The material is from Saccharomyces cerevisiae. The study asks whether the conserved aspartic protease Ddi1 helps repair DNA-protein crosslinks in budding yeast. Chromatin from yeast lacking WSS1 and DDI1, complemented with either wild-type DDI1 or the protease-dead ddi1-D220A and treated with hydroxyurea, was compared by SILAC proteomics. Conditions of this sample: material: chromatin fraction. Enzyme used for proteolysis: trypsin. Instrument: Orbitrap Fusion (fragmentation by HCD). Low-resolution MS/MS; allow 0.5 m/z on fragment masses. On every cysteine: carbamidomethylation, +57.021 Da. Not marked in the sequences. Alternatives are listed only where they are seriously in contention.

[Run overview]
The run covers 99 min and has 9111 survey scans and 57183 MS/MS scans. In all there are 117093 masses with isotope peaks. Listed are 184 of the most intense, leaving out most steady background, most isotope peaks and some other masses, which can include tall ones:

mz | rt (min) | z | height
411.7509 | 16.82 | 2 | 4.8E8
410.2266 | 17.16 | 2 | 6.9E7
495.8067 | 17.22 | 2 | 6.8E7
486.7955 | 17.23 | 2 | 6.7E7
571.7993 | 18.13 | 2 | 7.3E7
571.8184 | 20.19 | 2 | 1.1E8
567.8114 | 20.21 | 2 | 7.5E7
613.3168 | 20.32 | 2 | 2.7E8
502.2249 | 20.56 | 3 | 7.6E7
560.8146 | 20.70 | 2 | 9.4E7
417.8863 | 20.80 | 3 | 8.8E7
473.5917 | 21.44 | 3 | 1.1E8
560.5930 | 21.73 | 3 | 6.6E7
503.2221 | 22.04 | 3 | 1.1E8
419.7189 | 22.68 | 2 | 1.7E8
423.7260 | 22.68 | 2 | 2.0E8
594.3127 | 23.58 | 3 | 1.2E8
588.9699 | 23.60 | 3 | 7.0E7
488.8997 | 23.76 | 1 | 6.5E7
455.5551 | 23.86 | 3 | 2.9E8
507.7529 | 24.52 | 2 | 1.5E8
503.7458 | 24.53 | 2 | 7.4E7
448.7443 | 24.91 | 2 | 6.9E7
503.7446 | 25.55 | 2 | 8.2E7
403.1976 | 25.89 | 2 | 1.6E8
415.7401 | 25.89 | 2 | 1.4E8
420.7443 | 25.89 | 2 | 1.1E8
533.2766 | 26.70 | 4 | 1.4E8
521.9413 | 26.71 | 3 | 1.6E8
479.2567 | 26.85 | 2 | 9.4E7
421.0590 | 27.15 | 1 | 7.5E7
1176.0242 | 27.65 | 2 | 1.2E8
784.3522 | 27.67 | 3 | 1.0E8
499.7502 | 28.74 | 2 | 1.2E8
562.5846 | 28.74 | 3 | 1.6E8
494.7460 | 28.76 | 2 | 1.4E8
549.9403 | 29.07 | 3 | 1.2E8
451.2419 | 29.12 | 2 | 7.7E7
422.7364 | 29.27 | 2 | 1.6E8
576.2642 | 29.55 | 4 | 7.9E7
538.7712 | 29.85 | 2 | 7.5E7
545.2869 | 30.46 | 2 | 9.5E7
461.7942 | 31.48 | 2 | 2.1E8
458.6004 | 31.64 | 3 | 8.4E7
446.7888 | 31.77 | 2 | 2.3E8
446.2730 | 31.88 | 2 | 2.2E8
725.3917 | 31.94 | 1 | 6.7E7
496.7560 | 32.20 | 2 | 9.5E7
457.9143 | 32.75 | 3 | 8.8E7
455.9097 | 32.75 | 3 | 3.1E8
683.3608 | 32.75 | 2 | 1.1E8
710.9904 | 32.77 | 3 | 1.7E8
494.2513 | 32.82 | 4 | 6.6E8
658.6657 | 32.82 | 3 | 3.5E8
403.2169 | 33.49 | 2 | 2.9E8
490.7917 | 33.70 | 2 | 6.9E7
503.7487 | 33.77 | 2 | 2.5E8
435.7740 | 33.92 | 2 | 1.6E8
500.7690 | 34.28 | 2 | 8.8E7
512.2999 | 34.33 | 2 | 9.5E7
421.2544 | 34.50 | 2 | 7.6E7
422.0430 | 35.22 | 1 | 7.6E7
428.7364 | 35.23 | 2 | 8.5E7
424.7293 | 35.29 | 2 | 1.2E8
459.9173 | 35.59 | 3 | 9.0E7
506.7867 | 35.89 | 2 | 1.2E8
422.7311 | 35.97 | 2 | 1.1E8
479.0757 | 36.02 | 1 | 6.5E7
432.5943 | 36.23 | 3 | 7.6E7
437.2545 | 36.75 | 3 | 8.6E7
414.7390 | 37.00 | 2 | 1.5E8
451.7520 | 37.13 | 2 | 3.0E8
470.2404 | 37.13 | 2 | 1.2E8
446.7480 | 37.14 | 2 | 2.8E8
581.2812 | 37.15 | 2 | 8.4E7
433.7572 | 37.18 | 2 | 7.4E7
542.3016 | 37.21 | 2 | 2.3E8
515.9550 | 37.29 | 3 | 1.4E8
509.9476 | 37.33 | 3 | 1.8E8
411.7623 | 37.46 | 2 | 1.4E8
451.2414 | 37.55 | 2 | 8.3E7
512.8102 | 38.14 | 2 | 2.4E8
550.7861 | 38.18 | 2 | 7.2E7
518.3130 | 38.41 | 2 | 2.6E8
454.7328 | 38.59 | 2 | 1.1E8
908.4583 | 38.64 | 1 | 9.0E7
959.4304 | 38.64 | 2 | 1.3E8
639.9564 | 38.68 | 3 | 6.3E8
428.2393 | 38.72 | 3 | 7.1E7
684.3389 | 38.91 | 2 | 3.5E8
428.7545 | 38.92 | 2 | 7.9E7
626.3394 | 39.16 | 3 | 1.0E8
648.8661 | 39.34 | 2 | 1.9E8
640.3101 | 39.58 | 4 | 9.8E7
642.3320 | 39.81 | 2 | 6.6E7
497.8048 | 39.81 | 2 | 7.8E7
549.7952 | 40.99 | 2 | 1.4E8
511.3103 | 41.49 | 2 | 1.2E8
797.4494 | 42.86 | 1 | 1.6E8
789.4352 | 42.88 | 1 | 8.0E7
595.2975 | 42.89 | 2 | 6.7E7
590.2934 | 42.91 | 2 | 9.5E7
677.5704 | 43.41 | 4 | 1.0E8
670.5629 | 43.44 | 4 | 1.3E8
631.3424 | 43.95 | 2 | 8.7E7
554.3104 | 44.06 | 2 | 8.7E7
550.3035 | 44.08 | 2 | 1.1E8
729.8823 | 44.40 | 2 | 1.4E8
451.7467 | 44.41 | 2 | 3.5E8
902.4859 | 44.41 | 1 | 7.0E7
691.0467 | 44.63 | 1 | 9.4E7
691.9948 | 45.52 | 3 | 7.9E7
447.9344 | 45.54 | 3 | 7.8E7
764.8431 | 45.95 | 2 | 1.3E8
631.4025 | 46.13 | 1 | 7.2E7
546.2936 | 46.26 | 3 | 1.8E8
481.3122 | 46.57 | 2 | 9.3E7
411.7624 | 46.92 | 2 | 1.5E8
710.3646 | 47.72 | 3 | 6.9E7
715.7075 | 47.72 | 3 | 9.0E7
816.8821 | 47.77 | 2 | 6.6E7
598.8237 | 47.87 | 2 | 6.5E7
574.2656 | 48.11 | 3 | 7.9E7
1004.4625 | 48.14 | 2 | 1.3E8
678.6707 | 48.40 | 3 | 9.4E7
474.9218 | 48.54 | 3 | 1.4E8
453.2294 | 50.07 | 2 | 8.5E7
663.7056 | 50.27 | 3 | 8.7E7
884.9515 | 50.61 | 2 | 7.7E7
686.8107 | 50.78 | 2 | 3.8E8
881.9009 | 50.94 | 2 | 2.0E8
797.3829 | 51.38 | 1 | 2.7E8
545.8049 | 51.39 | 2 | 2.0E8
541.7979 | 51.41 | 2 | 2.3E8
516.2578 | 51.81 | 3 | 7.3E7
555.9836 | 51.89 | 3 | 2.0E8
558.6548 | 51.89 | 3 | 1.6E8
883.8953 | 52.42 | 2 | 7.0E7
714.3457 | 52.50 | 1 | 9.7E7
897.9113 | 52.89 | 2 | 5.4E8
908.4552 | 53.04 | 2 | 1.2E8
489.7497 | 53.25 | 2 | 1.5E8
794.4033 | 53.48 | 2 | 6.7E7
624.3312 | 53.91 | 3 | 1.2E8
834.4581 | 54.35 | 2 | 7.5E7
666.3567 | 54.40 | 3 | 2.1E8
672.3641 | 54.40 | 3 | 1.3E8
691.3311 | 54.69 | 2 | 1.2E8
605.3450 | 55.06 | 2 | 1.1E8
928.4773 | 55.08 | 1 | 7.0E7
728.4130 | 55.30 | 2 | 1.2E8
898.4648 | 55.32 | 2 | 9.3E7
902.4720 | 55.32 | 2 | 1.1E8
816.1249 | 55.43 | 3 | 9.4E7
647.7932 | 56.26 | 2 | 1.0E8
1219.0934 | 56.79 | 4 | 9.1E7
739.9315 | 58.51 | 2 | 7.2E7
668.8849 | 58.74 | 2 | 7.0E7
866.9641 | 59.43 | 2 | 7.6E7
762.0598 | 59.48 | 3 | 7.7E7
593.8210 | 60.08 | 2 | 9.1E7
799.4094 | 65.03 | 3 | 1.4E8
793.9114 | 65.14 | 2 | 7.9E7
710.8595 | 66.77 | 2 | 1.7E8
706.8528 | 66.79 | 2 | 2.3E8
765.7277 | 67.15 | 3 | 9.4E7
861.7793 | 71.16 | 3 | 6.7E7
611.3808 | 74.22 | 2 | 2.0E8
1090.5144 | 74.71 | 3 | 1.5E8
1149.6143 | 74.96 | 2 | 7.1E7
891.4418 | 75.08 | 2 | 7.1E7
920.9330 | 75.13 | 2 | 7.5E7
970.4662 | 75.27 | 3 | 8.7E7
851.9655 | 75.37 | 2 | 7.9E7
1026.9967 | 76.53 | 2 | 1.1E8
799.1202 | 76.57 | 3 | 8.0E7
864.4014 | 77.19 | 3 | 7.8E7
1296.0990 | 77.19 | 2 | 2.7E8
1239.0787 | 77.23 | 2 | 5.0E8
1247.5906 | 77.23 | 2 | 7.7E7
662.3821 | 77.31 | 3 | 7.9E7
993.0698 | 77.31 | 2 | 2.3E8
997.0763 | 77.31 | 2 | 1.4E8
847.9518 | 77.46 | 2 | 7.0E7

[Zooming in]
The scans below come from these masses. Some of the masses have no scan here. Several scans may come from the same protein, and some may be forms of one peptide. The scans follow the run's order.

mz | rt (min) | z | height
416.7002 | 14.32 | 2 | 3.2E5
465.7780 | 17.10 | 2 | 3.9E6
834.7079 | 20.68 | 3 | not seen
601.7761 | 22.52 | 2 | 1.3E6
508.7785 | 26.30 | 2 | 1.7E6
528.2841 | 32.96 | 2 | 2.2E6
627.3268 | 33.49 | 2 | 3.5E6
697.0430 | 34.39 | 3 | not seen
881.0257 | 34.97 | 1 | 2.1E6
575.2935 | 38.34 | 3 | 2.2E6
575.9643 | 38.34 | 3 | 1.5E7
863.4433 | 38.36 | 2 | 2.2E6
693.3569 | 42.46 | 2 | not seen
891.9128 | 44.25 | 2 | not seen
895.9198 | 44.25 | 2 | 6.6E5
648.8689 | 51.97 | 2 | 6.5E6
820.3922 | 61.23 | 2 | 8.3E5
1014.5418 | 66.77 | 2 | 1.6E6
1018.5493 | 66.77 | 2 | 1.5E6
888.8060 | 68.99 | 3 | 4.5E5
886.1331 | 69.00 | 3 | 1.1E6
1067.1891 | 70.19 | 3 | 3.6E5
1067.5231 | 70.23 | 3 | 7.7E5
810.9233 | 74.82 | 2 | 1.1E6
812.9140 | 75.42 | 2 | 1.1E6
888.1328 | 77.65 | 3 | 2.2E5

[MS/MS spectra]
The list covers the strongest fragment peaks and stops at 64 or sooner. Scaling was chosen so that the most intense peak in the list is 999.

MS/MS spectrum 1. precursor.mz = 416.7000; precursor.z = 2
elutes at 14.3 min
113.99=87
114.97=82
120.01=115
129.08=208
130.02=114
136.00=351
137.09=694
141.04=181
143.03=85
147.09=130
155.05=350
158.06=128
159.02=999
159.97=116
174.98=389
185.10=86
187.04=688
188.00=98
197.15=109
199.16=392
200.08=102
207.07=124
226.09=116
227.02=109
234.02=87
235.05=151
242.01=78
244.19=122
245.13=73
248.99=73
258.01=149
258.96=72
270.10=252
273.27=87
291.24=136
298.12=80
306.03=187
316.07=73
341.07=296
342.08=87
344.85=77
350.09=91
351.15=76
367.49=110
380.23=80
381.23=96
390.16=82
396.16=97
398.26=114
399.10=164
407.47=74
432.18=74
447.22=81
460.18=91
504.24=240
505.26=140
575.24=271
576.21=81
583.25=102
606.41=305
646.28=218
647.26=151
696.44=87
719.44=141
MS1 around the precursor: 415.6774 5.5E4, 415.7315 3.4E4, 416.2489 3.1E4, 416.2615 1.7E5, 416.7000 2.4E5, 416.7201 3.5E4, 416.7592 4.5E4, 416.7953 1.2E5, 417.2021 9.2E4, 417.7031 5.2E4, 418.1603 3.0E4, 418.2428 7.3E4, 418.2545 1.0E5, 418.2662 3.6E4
Match: DAAAYADK(+8.01)
Certainty: very high
Competing matches: -
Labelled peaks:
* 155.05 = y1
* 270.10 = y2
* 341.07 = y3
* 504.24 = y4
* 575.24 = y5
* 646.28 = y6
* 187.04 = b2
* 258.01 = b3
* 137.09 = y1-H2O
* 159.02 = a2
* 136.00 = immonium Y
* 576.21 = y5 isotope

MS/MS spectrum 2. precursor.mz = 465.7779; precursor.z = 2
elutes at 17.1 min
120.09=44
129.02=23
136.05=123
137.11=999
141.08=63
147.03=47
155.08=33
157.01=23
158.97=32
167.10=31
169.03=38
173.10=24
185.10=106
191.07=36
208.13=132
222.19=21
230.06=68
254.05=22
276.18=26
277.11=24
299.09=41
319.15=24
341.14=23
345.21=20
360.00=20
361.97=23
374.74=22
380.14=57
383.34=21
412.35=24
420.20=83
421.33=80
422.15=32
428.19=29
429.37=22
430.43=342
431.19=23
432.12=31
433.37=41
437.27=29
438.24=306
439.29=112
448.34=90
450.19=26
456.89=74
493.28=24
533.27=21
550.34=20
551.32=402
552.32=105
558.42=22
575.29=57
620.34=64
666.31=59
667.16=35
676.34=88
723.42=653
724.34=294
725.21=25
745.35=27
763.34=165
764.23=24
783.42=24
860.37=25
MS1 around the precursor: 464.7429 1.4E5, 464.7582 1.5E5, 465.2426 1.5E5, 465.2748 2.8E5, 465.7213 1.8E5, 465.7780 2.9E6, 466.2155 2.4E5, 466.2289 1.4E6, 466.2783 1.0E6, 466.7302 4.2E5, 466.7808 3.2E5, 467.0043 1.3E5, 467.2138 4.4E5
Match: AK(+8.01)GDIPGVR(+10.01)
Certainty: very high
Competing matches: -
Labelled peaks:
* 185.10 = y1
* 341.14 = y3
* 438.24 = y4
* 551.32 = y5
* 276.18 = y5 2+
* 666.31 = y6
* 723.42 = y7
* 430.43 = y8 2+
* 208.13 = b2
* 380.14 = b4
* 493.28 = b5
* 167.10 = y1-H2O
* 420.20 = y4-H2O
* 191.07 = b2-NH3
* 439.29 = y4 isotope
* 552.32 = y5 isotope
* 724.34 = y7 isotope

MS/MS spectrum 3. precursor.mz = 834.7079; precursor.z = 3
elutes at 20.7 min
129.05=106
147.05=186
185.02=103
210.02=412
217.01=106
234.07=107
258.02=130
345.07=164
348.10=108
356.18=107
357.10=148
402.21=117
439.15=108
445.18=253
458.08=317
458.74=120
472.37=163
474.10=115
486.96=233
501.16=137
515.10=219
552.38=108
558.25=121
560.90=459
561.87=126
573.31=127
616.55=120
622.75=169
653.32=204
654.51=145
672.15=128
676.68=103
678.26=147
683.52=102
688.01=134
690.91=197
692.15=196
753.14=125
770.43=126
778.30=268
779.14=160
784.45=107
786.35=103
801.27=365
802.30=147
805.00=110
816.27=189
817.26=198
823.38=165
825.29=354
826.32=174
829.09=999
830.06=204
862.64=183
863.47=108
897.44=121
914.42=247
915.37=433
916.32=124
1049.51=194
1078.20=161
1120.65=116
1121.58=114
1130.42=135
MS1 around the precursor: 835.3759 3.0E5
Match: RTNDANEISEQTDIHSNNDNSK
Certainty: very high
Competing matches: -
Labelled peaks:
* 147.05 = y1
* 234.07 = y2
* 348.10 = y3
* 778.30 = y7
* 915.37 = y8
* 622.75 = y11 2+
* 258.02 = b2
* 558.25 = b5
* 801.27 = b7
* 914.42 = b8
* 1130.42 = b10
* 1078.20 = b19 2+
* 445.18 = y4-H2O
* 129.05 = a1 or y1-H2O
* 501.16 = b9 2+ or y13 3+
* 779.14 = y7 isotope
* 802.30 = b7 isotope
* 916.32 = y8 isotope

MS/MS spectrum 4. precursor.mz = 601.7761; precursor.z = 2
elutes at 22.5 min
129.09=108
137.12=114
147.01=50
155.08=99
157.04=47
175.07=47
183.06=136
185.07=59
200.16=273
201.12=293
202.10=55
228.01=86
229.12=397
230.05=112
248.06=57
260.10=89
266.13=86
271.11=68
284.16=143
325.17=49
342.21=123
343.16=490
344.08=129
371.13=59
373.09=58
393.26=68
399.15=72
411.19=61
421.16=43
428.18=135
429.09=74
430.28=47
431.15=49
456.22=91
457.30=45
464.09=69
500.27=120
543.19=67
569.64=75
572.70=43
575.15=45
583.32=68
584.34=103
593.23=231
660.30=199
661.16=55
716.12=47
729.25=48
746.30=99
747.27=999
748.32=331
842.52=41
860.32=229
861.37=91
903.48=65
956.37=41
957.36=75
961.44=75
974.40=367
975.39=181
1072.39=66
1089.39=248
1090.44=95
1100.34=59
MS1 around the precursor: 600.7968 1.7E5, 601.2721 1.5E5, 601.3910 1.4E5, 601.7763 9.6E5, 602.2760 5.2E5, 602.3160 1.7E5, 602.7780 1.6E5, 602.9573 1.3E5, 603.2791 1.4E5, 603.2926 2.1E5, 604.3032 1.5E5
Match: LDNISCTDEK(+8.01)
Certainty: very high
Competing matches: -
Labelled peaks:
* 155.08 = y1
* 284.16 = y2
* 399.15 = y3
* 500.27 = y4
* 660.30 = y5
* 747.27 = y6
* 860.32 = y7
* 974.40 = y8
* 1089.39 = y9
* 229.12 = b2
* 343.16 = b3
* 456.22 = b4
* 543.19 = b5
* 137.12 = y1-H2O
* 266.13 = y2-H2O
* 729.25 = y6-H2O
* 956.37 = y8-H2O
* 957.36 = y8-NH3
* 1072.39 = y9-NH3
* 325.17 = b3-H2O
* 201.12 = a2
* 428.18 = a4
* 661.16 = y5 isotope
* 748.32 = y6 isotope
* 861.37 = y7 isotope
* 975.39 = y8 isotope
* 1090.44 = y9 isotope

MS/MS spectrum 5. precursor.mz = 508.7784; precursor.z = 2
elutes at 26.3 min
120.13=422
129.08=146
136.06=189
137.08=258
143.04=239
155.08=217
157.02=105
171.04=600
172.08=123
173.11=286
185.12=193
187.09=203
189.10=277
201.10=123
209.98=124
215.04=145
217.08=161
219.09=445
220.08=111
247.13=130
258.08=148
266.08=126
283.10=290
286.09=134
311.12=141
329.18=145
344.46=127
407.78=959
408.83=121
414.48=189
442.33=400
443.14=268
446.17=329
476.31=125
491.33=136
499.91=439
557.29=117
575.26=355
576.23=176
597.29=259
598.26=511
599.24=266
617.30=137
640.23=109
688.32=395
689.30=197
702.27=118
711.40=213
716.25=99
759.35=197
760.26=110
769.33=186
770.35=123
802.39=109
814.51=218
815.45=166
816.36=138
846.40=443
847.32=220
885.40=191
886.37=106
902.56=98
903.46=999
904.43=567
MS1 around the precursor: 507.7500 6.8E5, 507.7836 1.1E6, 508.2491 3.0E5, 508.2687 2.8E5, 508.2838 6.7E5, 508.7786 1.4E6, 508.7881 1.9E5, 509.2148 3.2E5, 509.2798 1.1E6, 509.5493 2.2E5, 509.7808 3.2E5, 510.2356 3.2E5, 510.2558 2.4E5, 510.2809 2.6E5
Match: IGSAIEYQK(+8.01)
Certainty: very high
Competing matches: -
Labelled peaks:
* 155.08 = y1
* 283.10 = y2
* 446.17 = y3
* 575.26 = y4
* 688.32 = y5
* 759.35 = y6
* 846.40 = y7
* 903.46 = y8
* 171.04 = b2
* 258.08 = b3
* 329.18 = b4
* 442.33 = b5
* 137.08 = y1-H2O
* 266.08 = y2-NH3
* 885.40 = y8-H2O
* 311.12 = b4-H2O
* 716.25 = b7-H2O
* 143.04 = a2
* 499.91 = parent-H2O 2+
* 136.06 = immonium Y
* 576.23 = y4 isotope
* 689.30 = y5 isotope
* 760.26 = y6 isotope
* 847.32 = y7 isotope
* 904.43 = y8 isotope

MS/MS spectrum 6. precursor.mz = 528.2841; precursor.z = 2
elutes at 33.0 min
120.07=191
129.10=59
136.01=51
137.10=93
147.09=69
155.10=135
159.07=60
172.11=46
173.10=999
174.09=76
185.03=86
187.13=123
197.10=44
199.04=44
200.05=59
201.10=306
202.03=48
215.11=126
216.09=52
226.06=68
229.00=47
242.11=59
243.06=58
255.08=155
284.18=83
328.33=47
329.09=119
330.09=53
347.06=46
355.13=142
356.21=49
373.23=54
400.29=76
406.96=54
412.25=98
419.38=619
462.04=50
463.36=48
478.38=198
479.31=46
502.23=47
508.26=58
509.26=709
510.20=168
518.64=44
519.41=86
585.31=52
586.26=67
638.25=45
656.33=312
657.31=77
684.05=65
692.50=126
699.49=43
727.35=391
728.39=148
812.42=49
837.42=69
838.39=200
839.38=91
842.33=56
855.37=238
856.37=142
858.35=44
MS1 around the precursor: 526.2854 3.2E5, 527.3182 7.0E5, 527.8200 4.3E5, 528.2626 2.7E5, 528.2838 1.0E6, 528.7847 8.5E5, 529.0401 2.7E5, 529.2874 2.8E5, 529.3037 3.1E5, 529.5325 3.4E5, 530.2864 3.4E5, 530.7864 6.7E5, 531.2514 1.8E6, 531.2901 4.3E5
Match: SLQAFPGAEK(+8.01)
Certainty: very high
Competing matches: -
Labelled peaks:
* 155.10 = y1
* 284.18 = y2
* 355.13 = y3
* 412.25 = y4
* 509.26 = y5
* 255.08 = y5 2+
* 656.33 = y6
* 727.35 = y7
* 855.37 = y8
* 201.10 = b2
* 329.09 = b3
* 400.29 = b4
* 137.10 = y1-H2O
* 638.25 = y6-H2O
* 837.42 = y8-H2O
* 838.39 = y8-NH3
* 419.38 = y8-H2O 2+
* 173.10 = a2
* 519.41 = parent-H2O 2+
* 120.07 = immonium F
* 356.21 = y3 isotope
* 510.20 = y5 isotope
* 657.31 = y6 isotope
* 728.39 = y7 isotope
* 839.38 = y8-NH3 isotope
* 856.37 = y8 isotope

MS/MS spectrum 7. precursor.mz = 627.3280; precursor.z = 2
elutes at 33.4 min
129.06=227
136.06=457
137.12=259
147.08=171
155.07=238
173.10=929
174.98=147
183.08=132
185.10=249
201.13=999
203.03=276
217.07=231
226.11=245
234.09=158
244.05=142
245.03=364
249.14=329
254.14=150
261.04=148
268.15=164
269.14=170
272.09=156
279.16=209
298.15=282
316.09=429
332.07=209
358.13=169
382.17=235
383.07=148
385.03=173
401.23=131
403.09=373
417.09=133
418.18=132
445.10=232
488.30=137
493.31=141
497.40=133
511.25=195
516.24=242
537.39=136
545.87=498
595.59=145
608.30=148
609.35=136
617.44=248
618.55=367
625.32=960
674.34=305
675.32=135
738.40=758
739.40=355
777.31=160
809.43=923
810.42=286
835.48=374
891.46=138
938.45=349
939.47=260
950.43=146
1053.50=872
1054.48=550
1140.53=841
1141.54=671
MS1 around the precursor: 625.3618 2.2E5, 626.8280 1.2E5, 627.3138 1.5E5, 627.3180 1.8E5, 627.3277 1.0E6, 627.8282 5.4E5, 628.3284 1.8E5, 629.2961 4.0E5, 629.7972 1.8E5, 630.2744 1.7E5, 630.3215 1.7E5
Match: ISDEAINENLK(+8.01)
Certainty: very high
Competing matches: -
Labelled peaks:
* 155.07 = y1
* 268.15 = y2
* 382.17 = y3
* 511.25 = y4
* 625.32 = y5
* 738.40 = y6
* 809.43 = y7
* 938.45 = y8
* 1053.50 = y9
* 1140.53 = y10
* 201.13 = b2
* 316.09 = b3
* 445.10 = b4
* 516.24 = b5
* 493.31 = y4-H2O
* 608.30 = y5-NH3
* 183.08 = b2-H2O
* 298.15 = b3-H2O
* 173.10 = a2
* 417.09 = a4
* 618.55 = parent-H2O 2+
* 739.40 = y6 isotope
* 810.42 = y7 isotope
* 939.47 = y8 isotope
* 1054.48 = y9 isotope
* 1141.54 = y10 isotope

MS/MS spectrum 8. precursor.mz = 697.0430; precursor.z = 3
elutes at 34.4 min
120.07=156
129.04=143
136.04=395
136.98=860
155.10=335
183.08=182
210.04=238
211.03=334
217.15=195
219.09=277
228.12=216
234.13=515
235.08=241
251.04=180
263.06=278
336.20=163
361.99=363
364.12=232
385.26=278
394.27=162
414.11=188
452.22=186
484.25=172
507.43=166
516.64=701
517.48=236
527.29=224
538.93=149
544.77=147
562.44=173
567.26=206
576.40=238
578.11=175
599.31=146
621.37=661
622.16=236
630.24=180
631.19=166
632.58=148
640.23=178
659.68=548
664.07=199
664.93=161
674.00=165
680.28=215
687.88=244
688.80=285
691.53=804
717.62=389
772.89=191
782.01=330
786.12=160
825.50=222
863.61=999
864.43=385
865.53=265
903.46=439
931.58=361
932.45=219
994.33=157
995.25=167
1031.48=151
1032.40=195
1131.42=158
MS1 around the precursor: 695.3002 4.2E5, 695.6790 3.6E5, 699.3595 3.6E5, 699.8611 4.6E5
Match: INK(+8.01)YESSPSHIELVVTEK(+8.01)
Certainty: very high
Competing matches: -
Labelled peaks:
* 155.10 = y1
* 385.26 = y3
* 484.25 = y4
* 825.50 = y7
* 630.24 = y11 2+
* 674.00 = y12 2+
* 717.62 = y13 2+
* 782.01 = y14 2+
* 863.61 = y15 2+
* 931.58 = y16 2+
* 659.68 = y17 3+
* 228.12 = b2
* 364.12 = b3
* 527.29 = b4
* 576.40 = b10 2+
* 903.46 = b16 2+
* 136.98 = y1-H2O
* 210.04 = b2-H2O
* 567.26 = b10-H2O 2+
* 336.20 = a3
* 621.37 = y16 3+ or y11-H2O 2+
* 136.04 = immonium Y

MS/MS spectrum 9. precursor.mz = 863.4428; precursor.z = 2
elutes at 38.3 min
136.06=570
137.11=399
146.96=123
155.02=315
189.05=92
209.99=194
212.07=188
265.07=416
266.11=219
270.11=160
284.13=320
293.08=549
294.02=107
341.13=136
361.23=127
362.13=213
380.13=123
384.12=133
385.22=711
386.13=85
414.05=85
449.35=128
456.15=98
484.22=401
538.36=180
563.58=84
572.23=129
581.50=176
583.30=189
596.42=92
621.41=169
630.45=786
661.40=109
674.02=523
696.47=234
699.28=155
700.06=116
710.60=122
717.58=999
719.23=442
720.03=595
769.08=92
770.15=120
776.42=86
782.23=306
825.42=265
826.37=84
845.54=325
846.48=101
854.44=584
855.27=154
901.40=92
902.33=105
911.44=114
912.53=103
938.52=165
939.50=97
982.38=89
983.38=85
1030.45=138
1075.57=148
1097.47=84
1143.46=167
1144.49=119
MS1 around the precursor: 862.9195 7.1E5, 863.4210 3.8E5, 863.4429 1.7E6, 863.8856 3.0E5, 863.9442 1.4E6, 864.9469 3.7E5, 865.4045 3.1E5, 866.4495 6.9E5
Relative to scan 8, the neutral mass is about 363.24 Da lighter. Recurring here: that scan's y1, y3, y4, y7, y11 2+, y12 2+, y13 2+ and y14 2+.
Match: YESSPSHIELVVTEK(+8.01)
Certainty: very high
Competing matches: -
Labelled peaks:
* 155.02 = y1
* 284.13 = y2
* 385.22 = y3
* 484.22 = y4
* 583.30 = y5
* 696.47 = y6
* 825.42 = y7
* 938.52 = y8
* 1075.57 = y9
* 538.36 = y9 2+
* 630.45 = y11 2+
* 674.02 = y12 2+
* 717.58 = y13 2+
* 782.23 = y14 2+
* 293.08 = b2
* 380.13 = b3
* 901.40 = b8
* 1030.45 = b9
* 1143.46 = b10
* 362.13 = b3-H2O
* 265.07 = a2
* 854.44 = parent-H2O 2+
* 386.13 = y3 isotope
* 826.37 = y7 isotope
* 939.50 = y8 isotope
* 1144.49 = b10 isotope

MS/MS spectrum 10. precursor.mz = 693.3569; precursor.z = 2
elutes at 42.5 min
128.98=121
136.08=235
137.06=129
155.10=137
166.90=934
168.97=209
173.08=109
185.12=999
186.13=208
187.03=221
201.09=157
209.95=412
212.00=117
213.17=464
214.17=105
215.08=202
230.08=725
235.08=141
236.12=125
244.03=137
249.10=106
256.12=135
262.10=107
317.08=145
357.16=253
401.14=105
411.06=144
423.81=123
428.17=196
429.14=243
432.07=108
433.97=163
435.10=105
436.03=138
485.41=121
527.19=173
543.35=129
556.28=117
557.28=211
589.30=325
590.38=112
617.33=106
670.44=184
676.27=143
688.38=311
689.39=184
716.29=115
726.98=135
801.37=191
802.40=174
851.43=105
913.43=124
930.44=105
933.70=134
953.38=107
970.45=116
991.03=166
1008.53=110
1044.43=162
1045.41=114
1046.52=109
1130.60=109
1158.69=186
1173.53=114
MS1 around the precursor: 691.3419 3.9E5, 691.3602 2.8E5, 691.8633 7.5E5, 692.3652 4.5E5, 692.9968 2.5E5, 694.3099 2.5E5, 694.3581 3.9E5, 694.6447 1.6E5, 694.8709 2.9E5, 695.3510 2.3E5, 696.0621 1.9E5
Match: LVENELMEATTK(+8.01)
Certainty: very high
Competing matches: -
Labelled peaks:
* 155.10 = y1
* 256.12 = y2
* 357.16 = y3
* 428.17 = y4
* 557.28 = y5
* 688.38 = y6
* 801.37 = y7
* 401.14 = y7 2+
* 930.44 = y8
* 1044.43 = y9
* 1173.53 = y10
* 213.17 = b2
* 1130.60 = b10
* 913.43 = y8-NH3
* 185.12 = a2
* 689.39 = y6 isotope
* 1045.41 = y9 isotope

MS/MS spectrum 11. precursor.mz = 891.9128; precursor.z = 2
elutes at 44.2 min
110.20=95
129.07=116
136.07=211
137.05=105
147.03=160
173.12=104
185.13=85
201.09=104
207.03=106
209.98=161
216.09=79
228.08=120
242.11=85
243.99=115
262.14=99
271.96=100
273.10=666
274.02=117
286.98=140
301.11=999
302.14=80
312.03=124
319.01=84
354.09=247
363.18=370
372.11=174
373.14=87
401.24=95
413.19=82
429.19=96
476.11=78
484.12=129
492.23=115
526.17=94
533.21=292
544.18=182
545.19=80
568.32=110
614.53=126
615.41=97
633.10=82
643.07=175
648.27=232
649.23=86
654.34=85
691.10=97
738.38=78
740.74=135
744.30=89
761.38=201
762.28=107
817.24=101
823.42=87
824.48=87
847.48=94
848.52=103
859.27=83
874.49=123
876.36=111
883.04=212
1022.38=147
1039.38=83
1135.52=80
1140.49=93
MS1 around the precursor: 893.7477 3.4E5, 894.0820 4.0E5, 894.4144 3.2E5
Match: HYAGDVTYDIDGITDK
Certainty: very high
Competing matches: -
Labelled peaks:
* 147.03 = y1
* 262.14 = y2
* 363.18 = y3
* 476.11 = y4
* 533.21 = y5
* 648.27 = y6
* 761.38 = y7
* 876.36 = y8
* 1039.38 = y9
* 1140.49 = y10
* 823.42 = y15 2+
* 301.11 = b2
* 372.11 = b3
* 429.19 = b4
* 544.18 = b5
* 744.30 = b7
* 1022.38 = b9
* 1135.52 = b10
* 129.07 = y1-H2O
* 354.09 = b3-H2O
* 526.17 = b5-H2O
* 273.10 = a2
* 401.24 = a4
* 883.04 = parent-H2O 2+
* 136.07 = immonium Y
* 545.19 = b5 isotope
* 649.23 = y6 isotope
* 762.28 = y7 isotope

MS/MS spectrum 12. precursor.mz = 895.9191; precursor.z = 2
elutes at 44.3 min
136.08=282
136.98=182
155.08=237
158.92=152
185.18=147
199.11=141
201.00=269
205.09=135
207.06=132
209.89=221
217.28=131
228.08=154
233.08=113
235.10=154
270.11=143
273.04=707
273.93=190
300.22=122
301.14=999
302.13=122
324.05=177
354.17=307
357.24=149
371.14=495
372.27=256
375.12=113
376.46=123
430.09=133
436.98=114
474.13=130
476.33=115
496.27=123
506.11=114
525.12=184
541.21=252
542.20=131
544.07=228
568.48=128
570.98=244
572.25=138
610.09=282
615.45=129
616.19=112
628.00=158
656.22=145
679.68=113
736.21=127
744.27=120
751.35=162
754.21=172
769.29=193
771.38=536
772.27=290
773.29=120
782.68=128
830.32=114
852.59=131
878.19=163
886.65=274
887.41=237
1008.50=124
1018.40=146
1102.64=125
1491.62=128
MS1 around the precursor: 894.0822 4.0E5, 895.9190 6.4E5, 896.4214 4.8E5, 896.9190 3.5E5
Compared with scan 11, the neutral mass is about 8.01 Da heavier. Shared peaks include scan 11's b2, b5 and b7. Moved by the same mass: that scan's y1 to 155.08, y2 to 270.11, y3 to 371.14, y5 to 541.21, y6 to 656.22.
Match: HYAGDVTYDIDGITDK(+8.01)
Certainty: very high
Competing matches: -
Labelled peaks:
* 155.08 = y1
* 270.11 = y2
* 371.14 = y3
* 541.21 = y5
* 656.22 = y6
* 769.29 = y7
* 301.14 = b2
* 544.07 = b5
* 744.27 = b7
* 751.35 = y7-H2O
* 273.04 = a2
* 354.17 = b3-H2O or y3-NH3
* 136.08 = immonium Y

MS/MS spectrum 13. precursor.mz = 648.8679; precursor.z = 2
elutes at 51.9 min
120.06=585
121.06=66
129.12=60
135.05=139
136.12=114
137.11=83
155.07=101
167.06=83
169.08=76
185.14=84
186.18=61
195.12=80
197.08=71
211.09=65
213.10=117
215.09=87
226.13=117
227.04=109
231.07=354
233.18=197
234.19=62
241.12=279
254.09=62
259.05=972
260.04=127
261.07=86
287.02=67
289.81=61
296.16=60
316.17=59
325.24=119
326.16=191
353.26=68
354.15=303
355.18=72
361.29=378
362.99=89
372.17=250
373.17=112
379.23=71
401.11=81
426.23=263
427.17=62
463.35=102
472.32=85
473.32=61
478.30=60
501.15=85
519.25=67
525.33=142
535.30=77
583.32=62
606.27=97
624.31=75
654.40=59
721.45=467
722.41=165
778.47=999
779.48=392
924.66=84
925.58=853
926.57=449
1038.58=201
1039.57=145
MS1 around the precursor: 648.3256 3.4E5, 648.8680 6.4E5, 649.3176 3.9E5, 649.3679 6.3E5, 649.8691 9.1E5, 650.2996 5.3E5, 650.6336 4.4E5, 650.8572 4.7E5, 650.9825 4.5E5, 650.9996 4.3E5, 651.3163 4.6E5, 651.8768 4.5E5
Match: EEIFGPVVTVAK(+8.01)
Certainty: very high
Competing matches: -
Labelled peaks:
* 155.07 = y1
* 226.13 = y2
* 325.24 = y3
* 426.23 = y4
* 525.33 = y5
* 624.31 = y6
* 721.45 = y7
* 361.29 = y7 2+
* 778.47 = y8
* 925.58 = y9
* 463.35 = y9 2+
* 1038.58 = y10
* 259.05 = b2
* 372.17 = b3
* 519.25 = b4
* 241.12 = b2-H2O
* 354.15 = b3-H2O
* 501.15 = b4-H2O
* 231.07 = a2
* 120.06 = immonium F
* 355.18 = b3-H2O isotope
* 427.17 = y4 isotope
* 722.41 = y7 isotope
* 779.48 = y8 isotope
* 926.57 = y9 isotope
* 1039.57 = y10 isotope

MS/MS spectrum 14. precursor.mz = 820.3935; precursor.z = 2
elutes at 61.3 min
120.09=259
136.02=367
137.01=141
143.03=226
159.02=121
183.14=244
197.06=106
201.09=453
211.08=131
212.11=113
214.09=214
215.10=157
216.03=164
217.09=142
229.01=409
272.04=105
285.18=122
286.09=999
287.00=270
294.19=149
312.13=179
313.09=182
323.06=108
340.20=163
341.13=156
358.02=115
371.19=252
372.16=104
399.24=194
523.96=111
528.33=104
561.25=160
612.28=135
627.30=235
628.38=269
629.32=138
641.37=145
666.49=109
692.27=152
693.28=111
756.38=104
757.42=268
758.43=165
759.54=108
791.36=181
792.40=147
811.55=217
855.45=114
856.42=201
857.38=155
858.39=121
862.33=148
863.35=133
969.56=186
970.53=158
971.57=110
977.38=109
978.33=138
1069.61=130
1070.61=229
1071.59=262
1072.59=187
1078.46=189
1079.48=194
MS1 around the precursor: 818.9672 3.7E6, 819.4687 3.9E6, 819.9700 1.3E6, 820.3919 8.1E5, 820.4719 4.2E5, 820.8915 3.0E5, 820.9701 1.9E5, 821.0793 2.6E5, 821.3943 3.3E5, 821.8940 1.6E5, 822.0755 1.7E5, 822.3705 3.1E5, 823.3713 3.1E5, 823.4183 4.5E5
Match: DLGIYTDAVMNEYK(+8.01)
Certainty: very high
Competing matches: -
Labelled peaks:
* 561.25 = y4
* 692.27 = y5
* 791.36 = y6
* 862.33 = y7
* 977.38 = y8
* 1078.46 = y9
* 229.01 = b2
* 286.09 = b3
* 399.24 = b4
* 1079.48 = b10
* 211.08 = b2-H2O
* 201.09 = a2
* 371.19 = a4
* 811.55 = parent-H2O 2+
* 136.02 = immonium Y

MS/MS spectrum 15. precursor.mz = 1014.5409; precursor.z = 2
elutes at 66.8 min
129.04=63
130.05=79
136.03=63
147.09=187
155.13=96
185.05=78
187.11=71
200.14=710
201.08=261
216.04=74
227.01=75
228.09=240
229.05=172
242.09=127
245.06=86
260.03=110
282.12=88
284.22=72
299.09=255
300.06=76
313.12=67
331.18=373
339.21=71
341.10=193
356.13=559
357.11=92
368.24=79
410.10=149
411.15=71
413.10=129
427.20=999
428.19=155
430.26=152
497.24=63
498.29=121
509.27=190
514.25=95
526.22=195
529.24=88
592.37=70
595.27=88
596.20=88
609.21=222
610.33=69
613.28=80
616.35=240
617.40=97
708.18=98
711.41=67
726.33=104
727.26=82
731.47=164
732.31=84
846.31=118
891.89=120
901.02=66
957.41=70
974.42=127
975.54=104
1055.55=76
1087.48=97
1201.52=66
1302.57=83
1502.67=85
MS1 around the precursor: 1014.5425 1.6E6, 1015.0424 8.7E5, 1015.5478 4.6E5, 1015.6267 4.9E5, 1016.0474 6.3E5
Match: NIQAVSLTNLQDDWVAIK
Certainty: very high
Competing matches: -
Labelled peaks:
* 147.09 = y1
* 260.03 = y2
* 331.18 = y3
* 430.26 = y4
* 616.35 = y5
* 731.47 = y6
* 846.31 = y7
* 974.42 = y8
* 1087.48 = y9
* 1201.52 = y10
* 1302.57 = y11
* 1502.67 = y13
* 901.02 = y16 2+
* 228.09 = b2
* 356.13 = b3
* 427.20 = b4
* 526.22 = b5
* 613.28 = b6
* 726.33 = b7
* 129.04 = y1-H2O
* 130.05 = y1-NH3
* 242.09 = y2-H2O
* 313.12 = y3-H2O
* 592.37 = y10-H2O 2+
* 891.89 = y16-H2O 2+
* 339.21 = b3-NH3
* 410.10 = b4-NH3
* 509.27 = b5-NH3
* 595.27 = b6-H2O
* 596.20 = b6-NH3
* 200.14 = a2
* 498.29 = a5
* 357.11 = b3 isotope
* 428.19 = b4 isotope
* 617.40 = y5 isotope
* 732.31 = y6 isotope

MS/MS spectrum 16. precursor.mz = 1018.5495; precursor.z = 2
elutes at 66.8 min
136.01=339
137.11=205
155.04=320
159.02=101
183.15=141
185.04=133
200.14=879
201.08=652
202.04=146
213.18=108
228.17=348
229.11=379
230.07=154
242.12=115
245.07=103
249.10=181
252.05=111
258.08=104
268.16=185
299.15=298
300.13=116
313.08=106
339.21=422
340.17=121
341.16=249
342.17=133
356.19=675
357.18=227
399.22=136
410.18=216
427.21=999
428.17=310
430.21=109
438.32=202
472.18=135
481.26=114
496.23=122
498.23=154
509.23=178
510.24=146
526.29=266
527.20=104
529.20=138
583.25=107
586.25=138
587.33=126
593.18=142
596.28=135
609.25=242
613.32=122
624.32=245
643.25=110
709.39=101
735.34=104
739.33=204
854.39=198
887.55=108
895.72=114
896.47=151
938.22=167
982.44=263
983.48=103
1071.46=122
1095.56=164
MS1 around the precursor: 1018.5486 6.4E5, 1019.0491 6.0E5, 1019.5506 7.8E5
Compared with scan 15, the neutral mass is about 8.02 Da heavier. The peaks in common include scan 15's b2, b3, b4, b5 and b6. Moved by the same mass: scan 15's y1 to 155.04, y2 to 268.16, y3 to 339.21, y4 to 438.32, y5 to 624.32.
Match: NIQAVSLTNLQDDWVAIK(+8.01)
Certainty: very high
Competing matches: -
Labelled peaks:
* 155.04 = y1
* 268.16 = y2
* 339.21 = y3
* 438.32 = y4
* 624.32 = y5
* 739.33 = y6
* 854.39 = y7
* 982.44 = y8
* 1095.56 = y9
* 228.17 = b2
* 356.19 = b3
* 427.21 = b4
* 526.29 = b5
* 613.32 = b6
* 410.18 = b4-NH3
* 509.23 = b5-NH3
* 596.28 = b6-NH3
* 709.39 = b7-NH3
* 200.14 = a2
* 399.22 = a4
* 498.23 = a5
* 159.02 = immonium W
* 357.18 = b3 isotope
* 428.17 = b4 isotope
* 527.20 = b5 isotope
* 983.48 = y8 isotope

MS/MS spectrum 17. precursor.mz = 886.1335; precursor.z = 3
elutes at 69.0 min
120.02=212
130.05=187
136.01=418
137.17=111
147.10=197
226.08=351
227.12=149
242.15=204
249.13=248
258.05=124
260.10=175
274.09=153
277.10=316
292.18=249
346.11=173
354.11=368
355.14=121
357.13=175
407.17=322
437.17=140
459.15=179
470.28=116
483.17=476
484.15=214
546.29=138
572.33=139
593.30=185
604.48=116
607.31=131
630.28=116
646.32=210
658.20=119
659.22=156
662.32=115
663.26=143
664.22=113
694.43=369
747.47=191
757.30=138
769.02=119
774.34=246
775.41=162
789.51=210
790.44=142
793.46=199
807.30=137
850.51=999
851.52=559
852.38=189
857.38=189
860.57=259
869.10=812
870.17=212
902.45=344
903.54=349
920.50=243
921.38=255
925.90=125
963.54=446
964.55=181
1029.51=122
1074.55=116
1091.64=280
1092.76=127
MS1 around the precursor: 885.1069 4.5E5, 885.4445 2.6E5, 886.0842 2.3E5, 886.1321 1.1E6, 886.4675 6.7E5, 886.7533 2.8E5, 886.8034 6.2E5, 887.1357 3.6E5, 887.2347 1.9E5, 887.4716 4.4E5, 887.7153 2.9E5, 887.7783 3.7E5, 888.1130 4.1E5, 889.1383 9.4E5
Match: YILQDSSIPQQEYQLGVTSVFIK
Certainty: very high
Competing matches: -
Labelled peaks:
* 147.10 = y1
* 260.10 = y2
* 407.17 = y3
* 593.30 = y5
* 694.43 = y6
* 793.46 = y7
* 850.51 = y8
* 963.54 = y9
* 1091.64 = y10
* 546.29 = y10 2+
* 869.10 = y15 2+
* 277.10 = b2
* 807.30 = b7
* 920.50 = b8
* 130.05 = y1-NH3
* 242.15 = y2-H2O
* 902.45 = b8-H2O
* 774.34 = b13-H2O 2+
* 249.13 = a2
* 120.02 = immonium F
* 136.01 = immonium Y
* 851.52 = y8 isotope
* 964.55 = y9 isotope
* 1092.76 = y10 isotope

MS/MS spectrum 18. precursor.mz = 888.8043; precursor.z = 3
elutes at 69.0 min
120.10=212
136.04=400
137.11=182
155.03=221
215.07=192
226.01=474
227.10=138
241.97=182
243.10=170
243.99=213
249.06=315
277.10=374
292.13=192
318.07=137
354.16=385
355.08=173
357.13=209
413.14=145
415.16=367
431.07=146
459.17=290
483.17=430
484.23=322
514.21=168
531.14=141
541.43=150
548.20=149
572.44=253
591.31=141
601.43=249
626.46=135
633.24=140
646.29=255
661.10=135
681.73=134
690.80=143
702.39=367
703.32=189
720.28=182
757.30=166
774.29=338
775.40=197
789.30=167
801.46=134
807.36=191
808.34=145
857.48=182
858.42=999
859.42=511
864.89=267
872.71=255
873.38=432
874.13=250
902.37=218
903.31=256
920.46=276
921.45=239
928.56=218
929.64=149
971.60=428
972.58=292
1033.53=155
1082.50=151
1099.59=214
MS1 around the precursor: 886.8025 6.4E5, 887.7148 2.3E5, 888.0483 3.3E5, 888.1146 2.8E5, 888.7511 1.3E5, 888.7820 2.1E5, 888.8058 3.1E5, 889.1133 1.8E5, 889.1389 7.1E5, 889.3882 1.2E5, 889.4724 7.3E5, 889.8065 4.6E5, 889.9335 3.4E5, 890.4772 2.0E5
Relative to scan 17, the neutral mass is about 8.01 Da heavier. Shared peaks include that scan's b2, b7 and b8. Moved by the same mass: that scan's y1 to 155.03, y3 to 415.16, y5 to 601.43, y6 to 702.39, y7 to 801.46.
Match: YILQDSSIPQQEYQLGVTSVFIK(+8.01)
Certainty: very high
Competing matches: -
Labelled peaks:
* 155.03 = y1
* 415.16 = y3
* 514.21 = y4
* 601.43 = y5
* 702.39 = y6
* 801.46 = y7
* 858.42 = y8
* 971.60 = y9
* 1099.59 = y10
* 873.38 = y15 2+
* 277.10 = b2
* 633.24 = b5
* 720.28 = b6
* 807.36 = b7
* 920.46 = b8
* 789.30 = b7-H2O
* 774.29 = b13-H2O 2+
* 249.06 = a2
* 120.10 = immonium F
* 136.04 = immonium Y
* 859.42 = y8 isotope
* 972.58 = y9 isotope

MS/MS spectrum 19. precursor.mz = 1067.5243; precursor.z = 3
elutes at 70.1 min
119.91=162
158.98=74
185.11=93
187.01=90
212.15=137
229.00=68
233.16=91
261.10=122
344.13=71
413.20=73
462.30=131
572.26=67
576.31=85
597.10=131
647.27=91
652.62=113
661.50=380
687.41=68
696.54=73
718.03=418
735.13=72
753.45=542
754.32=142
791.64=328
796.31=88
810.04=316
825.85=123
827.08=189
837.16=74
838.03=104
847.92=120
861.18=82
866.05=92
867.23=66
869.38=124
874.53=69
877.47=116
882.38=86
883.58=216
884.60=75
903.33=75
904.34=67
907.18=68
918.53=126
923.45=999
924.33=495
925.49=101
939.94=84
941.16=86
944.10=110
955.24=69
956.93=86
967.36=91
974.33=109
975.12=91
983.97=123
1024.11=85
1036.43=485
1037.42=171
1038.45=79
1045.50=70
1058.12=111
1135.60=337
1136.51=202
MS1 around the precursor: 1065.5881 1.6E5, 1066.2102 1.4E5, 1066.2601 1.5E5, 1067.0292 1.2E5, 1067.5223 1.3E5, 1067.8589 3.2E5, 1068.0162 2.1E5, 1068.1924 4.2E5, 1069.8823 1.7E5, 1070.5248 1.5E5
Match: ALPNLNEHQDDEEIFLSVVIPSYNETGR via the M+1 peak
Certainty: high
Competing matches: -
Labelled peaks:
* 462.30 = y4
* 576.31 = y5
* 923.45 = y8
* 1036.43 = y9
* 1135.60 = y10
* 661.50 = y12 2+
* 718.03 = y13 2+
* 791.64 = y14 2+
* 847.92 = y15 2+
* 185.11 = b2
* 753.45 = b13 2+
* 810.04 = b14 2+
* 883.58 = b15 2+
* 939.94 = b16 2+
* 874.53 = b15-H2O 2+
* 1024.11 = b18-H2O 2+
* 119.91 = immonium F
* 924.33 = y8 isotope
* 1037.42 = y9 isotope
* 1136.51 = y10 isotope

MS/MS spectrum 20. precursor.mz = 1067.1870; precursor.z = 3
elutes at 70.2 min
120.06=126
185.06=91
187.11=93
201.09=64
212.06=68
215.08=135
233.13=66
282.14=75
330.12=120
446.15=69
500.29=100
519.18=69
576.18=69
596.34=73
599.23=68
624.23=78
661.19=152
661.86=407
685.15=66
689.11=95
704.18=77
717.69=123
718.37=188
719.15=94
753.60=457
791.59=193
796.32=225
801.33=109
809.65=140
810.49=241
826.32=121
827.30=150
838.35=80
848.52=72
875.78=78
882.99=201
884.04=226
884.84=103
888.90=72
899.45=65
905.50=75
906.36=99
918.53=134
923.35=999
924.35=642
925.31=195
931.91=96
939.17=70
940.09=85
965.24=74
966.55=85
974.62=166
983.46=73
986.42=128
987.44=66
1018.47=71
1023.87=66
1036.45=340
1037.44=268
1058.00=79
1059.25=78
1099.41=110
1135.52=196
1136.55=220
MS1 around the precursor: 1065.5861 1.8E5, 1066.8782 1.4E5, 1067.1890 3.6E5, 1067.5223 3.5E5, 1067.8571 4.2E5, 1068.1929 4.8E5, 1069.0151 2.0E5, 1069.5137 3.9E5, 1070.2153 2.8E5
Match: ALPNLNEHQDDEEIFLSVVIPSYNETGR
Certainty: very high
Competing matches: -
Labelled peaks:
* 576.18 = y5
* 826.32 = y7
* 923.35 = y8
* 1036.45 = y9
* 1135.52 = y10
* 791.59 = y14 2+
* 185.06 = b2
* 282.14 = b3
* 624.23 = b11 2+
* 689.11 = b12 2+
* 753.60 = b13 2+
* 809.65 = b14 2+
* 940.09 = b16 2+
* 983.46 = b17 2+
* 215.08 = y2-NH3
* 905.50 = y8-H2O
* 906.36 = y8-NH3
* 1018.47 = y9-H2O
* 974.62 = b17-H2O 2+
* 801.33 = b14-NH3 2+ or b14-H2O 2+
* 120.06 = immonium F
* 924.35 = y8 isotope
* 1037.44 = y9 isotope

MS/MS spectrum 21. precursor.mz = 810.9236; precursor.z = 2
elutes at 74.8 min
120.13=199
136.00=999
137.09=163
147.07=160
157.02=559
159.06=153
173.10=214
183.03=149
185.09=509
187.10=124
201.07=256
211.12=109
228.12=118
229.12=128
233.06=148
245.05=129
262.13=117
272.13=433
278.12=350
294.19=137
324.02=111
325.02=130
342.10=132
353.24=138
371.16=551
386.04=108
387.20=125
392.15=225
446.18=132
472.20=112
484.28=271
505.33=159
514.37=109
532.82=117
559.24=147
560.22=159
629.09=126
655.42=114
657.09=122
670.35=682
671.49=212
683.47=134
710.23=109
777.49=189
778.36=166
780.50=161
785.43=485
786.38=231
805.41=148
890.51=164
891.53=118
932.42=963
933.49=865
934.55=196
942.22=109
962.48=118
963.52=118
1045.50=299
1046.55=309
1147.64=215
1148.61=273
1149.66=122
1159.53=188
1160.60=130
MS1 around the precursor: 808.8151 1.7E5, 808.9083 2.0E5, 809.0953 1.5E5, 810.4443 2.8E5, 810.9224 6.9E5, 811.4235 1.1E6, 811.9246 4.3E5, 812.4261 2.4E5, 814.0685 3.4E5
Match: AIYNNLFDWIVSR(+10.01)
Certainty: very high
Competing matches: -
Labelled peaks:
* 272.13 = y2
* 371.16 = y3
* 484.28 = y4
* 670.35 = y5
* 785.43 = y6
* 932.42 = y7
* 1045.50 = y8
* 1159.53 = y9
* 559.24 = b5-NH3
* 157.02 = a2
* 185.09 = y1 or b2
* 120.13 = immonium F
* 136.00 = immonium Y
* 159.06 = immonium W
* 671.49 = y5 isotope
* 786.38 = y6 isotope
* 1160.60 = y9 isotope

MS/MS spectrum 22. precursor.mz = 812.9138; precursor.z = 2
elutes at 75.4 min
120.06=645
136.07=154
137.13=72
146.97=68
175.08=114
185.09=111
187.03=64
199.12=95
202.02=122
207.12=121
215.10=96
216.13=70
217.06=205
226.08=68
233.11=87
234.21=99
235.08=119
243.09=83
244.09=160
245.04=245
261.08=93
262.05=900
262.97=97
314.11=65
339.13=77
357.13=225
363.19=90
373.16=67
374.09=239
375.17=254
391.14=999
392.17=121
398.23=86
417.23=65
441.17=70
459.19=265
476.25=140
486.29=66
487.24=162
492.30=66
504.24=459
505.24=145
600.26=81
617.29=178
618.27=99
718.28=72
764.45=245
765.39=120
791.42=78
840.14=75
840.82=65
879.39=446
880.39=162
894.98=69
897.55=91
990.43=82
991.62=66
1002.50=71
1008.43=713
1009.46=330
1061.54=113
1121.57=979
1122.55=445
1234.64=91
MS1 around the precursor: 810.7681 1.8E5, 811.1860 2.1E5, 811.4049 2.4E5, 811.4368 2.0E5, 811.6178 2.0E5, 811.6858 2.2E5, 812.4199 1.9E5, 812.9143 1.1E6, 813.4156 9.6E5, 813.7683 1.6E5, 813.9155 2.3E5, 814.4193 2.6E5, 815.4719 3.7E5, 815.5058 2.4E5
Match: FNEILEDFLELSR
Certainty: high
Competing matches: -
Labelled peaks:
* 175.08 = y1
* 375.17 = y3
* 764.45 = y6
* 879.39 = y7
* 1008.43 = y8
* 1121.57 = y9
* 1234.64 = y10
* 391.14 = b3
* 357.13 = y3-H2O
* 245.04 = b2-NH3
* 373.16 = b3-H2O
* 374.09 = b3-NH3
* 234.21 = a2
* 363.19 = a3
* 476.25 = a4
* 718.28 = a6
* 244.09 = b2-H2O or y2-H2O
* 262.05 = b2 or y2
* 487.24 = b4-NH3 or y4-NH3
* 504.24 = y4 or b4
* 600.26 = b5-NH3 or y5-NH3
* 617.29 = y5 or b5
* 990.43 = b8-H2O or y8-H2O
* 392.17 = b3 isotope
* 765.39 = y6 isotope
* 880.39 = y7 isotope
* 1009.46 = y8 isotope
* 1122.55 = y9 isotope

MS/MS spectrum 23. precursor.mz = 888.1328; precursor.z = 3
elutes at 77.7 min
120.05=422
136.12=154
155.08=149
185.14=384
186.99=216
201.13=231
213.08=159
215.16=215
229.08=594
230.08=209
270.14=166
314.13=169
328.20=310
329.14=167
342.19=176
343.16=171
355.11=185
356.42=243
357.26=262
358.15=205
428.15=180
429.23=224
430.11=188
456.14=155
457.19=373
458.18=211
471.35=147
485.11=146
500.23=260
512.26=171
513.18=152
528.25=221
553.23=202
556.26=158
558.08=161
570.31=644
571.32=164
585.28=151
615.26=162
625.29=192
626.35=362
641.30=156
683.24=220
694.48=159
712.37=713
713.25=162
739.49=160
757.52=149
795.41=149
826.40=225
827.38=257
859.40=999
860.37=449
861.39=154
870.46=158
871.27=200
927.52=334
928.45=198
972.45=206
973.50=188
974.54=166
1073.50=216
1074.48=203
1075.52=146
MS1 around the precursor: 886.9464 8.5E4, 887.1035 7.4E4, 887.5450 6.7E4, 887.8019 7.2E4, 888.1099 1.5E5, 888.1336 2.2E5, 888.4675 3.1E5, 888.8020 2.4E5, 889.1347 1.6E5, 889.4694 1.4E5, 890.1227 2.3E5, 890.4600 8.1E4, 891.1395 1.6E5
Match: DLVELIGTTTNTFLATIFPDTVDR(+10.01)
Certainty: very high
Competing matches: -
Labelled peaks:
* 185.14 = y1
* 500.23 = y4
* 615.26 = y5
* 712.37 = y6
* 859.40 = y7
* 972.45 = y8
* 1073.50 = y9
* 229.08 = b2
* 328.20 = b3
* 457.19 = b4
* 570.31 = b5
* 795.41 = b15 2+
* 201.13 = a2
* 429.23 = a4
* 120.05 = immonium F
* 571.32 = b5 isotope
* 713.25 = y6 isotope
* 860.37 = y7 isotope

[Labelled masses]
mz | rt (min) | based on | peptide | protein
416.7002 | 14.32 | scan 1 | DAAAYADK(+8.01) | ALD6
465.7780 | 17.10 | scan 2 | AK(+8.01)GDIPGVR(+10.01) | RPS23A
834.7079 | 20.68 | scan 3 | RTNDANEISEQTDIHSNNDNSK | RSC3
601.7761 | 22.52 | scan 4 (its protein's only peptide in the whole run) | LDNISCTDEK(+8.01) | LSM2 (rests on one peptide)
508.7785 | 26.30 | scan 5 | IGSAIEYQK(+8.01) | MYO5
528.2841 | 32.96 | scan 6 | SLQAFPGAEK(+8.01) | MYO5
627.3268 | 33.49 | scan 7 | ISDEAINENLK(+8.01) | MYO5
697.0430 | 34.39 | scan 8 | INK(+8.01)YESSPSHIELVVTEK(+8.01) | RPL17A (or a close relative)
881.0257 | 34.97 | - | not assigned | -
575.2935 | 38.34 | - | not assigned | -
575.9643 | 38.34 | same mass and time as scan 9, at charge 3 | YESSPSHIELVVTEK(+8.01) | RPL17A (or a close relative)
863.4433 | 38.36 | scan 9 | YESSPSHIELVVTEK(+8.01) | RPL17A (or a close relative)
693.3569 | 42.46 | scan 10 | LVENELMEATTK(+8.01) | VID30
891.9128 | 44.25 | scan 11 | HYAGDVTYDIDGITDK | MYO5
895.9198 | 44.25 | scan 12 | HYAGDVTYDIDGITDK(+8.01) | MYO5
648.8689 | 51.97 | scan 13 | EEIFGPVVTVAK(+8.01) | ALD6
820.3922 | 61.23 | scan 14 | DLGIYTDAVMNEYK(+8.01) | MYO5
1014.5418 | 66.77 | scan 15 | NIQAVSLTNLQDDWVAIK | MYO5
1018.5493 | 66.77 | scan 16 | NIQAVSLTNLQDDWVAIK(+8.01) | MYO5
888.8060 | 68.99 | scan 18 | YILQDSSIPQQEYQLGVTSVFIK(+8.01) | MYO5
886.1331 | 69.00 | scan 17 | YILQDSSIPQQEYQLGVTSVFIK | MYO5
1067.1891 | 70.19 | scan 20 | ALPNLNEHQDDEEIFLSVVIPSYNETGR | ALG5
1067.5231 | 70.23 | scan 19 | ALPNLNEHQDDEEIFLSVVIPSYNETGR via the M+1 peak | ALG5
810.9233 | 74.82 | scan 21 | AIYNNLFDWIVSR(+10.01) | MYO5
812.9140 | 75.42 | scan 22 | FNEILEDFLELSR | RSC3
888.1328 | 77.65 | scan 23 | DLVELIGTTTNTFLATIFPDTVDR(+10.01) | MYO5

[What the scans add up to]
- Scans 1 and 13: 2 peptides of Magnesium-activated aldehyde dehydrogenase, cytosolic (ALD6, P54115). These scans cover residues 135-142 and 403-414 of its 500 residues.
- Scans 3 and 22: 2 peptides of Chromatin structure-remodeling complex protein RSC3 (RSC3, Q06639). These scans cover residues 661-673 and 723-744 of its 885 residues.
- Scans 5, 6, 7, 11, 12, 14, 15, 16, 17, 18, 21 and 23: 9 peptides of Myosin-5 (MYO5, Q04439). These scans cover residues 47-57, 81-94, 378-390, 394-403, 525-540, 548-571, 680-702, 866-883 and 917-925 of its 1219 residues.
- Scans 8 and 9: 2 peptides of Large ribosomal subunit protein uL22A (RPL17A, P05740). These scans cover residues 136-153 of its 184 residues. Each could also come from a close relative.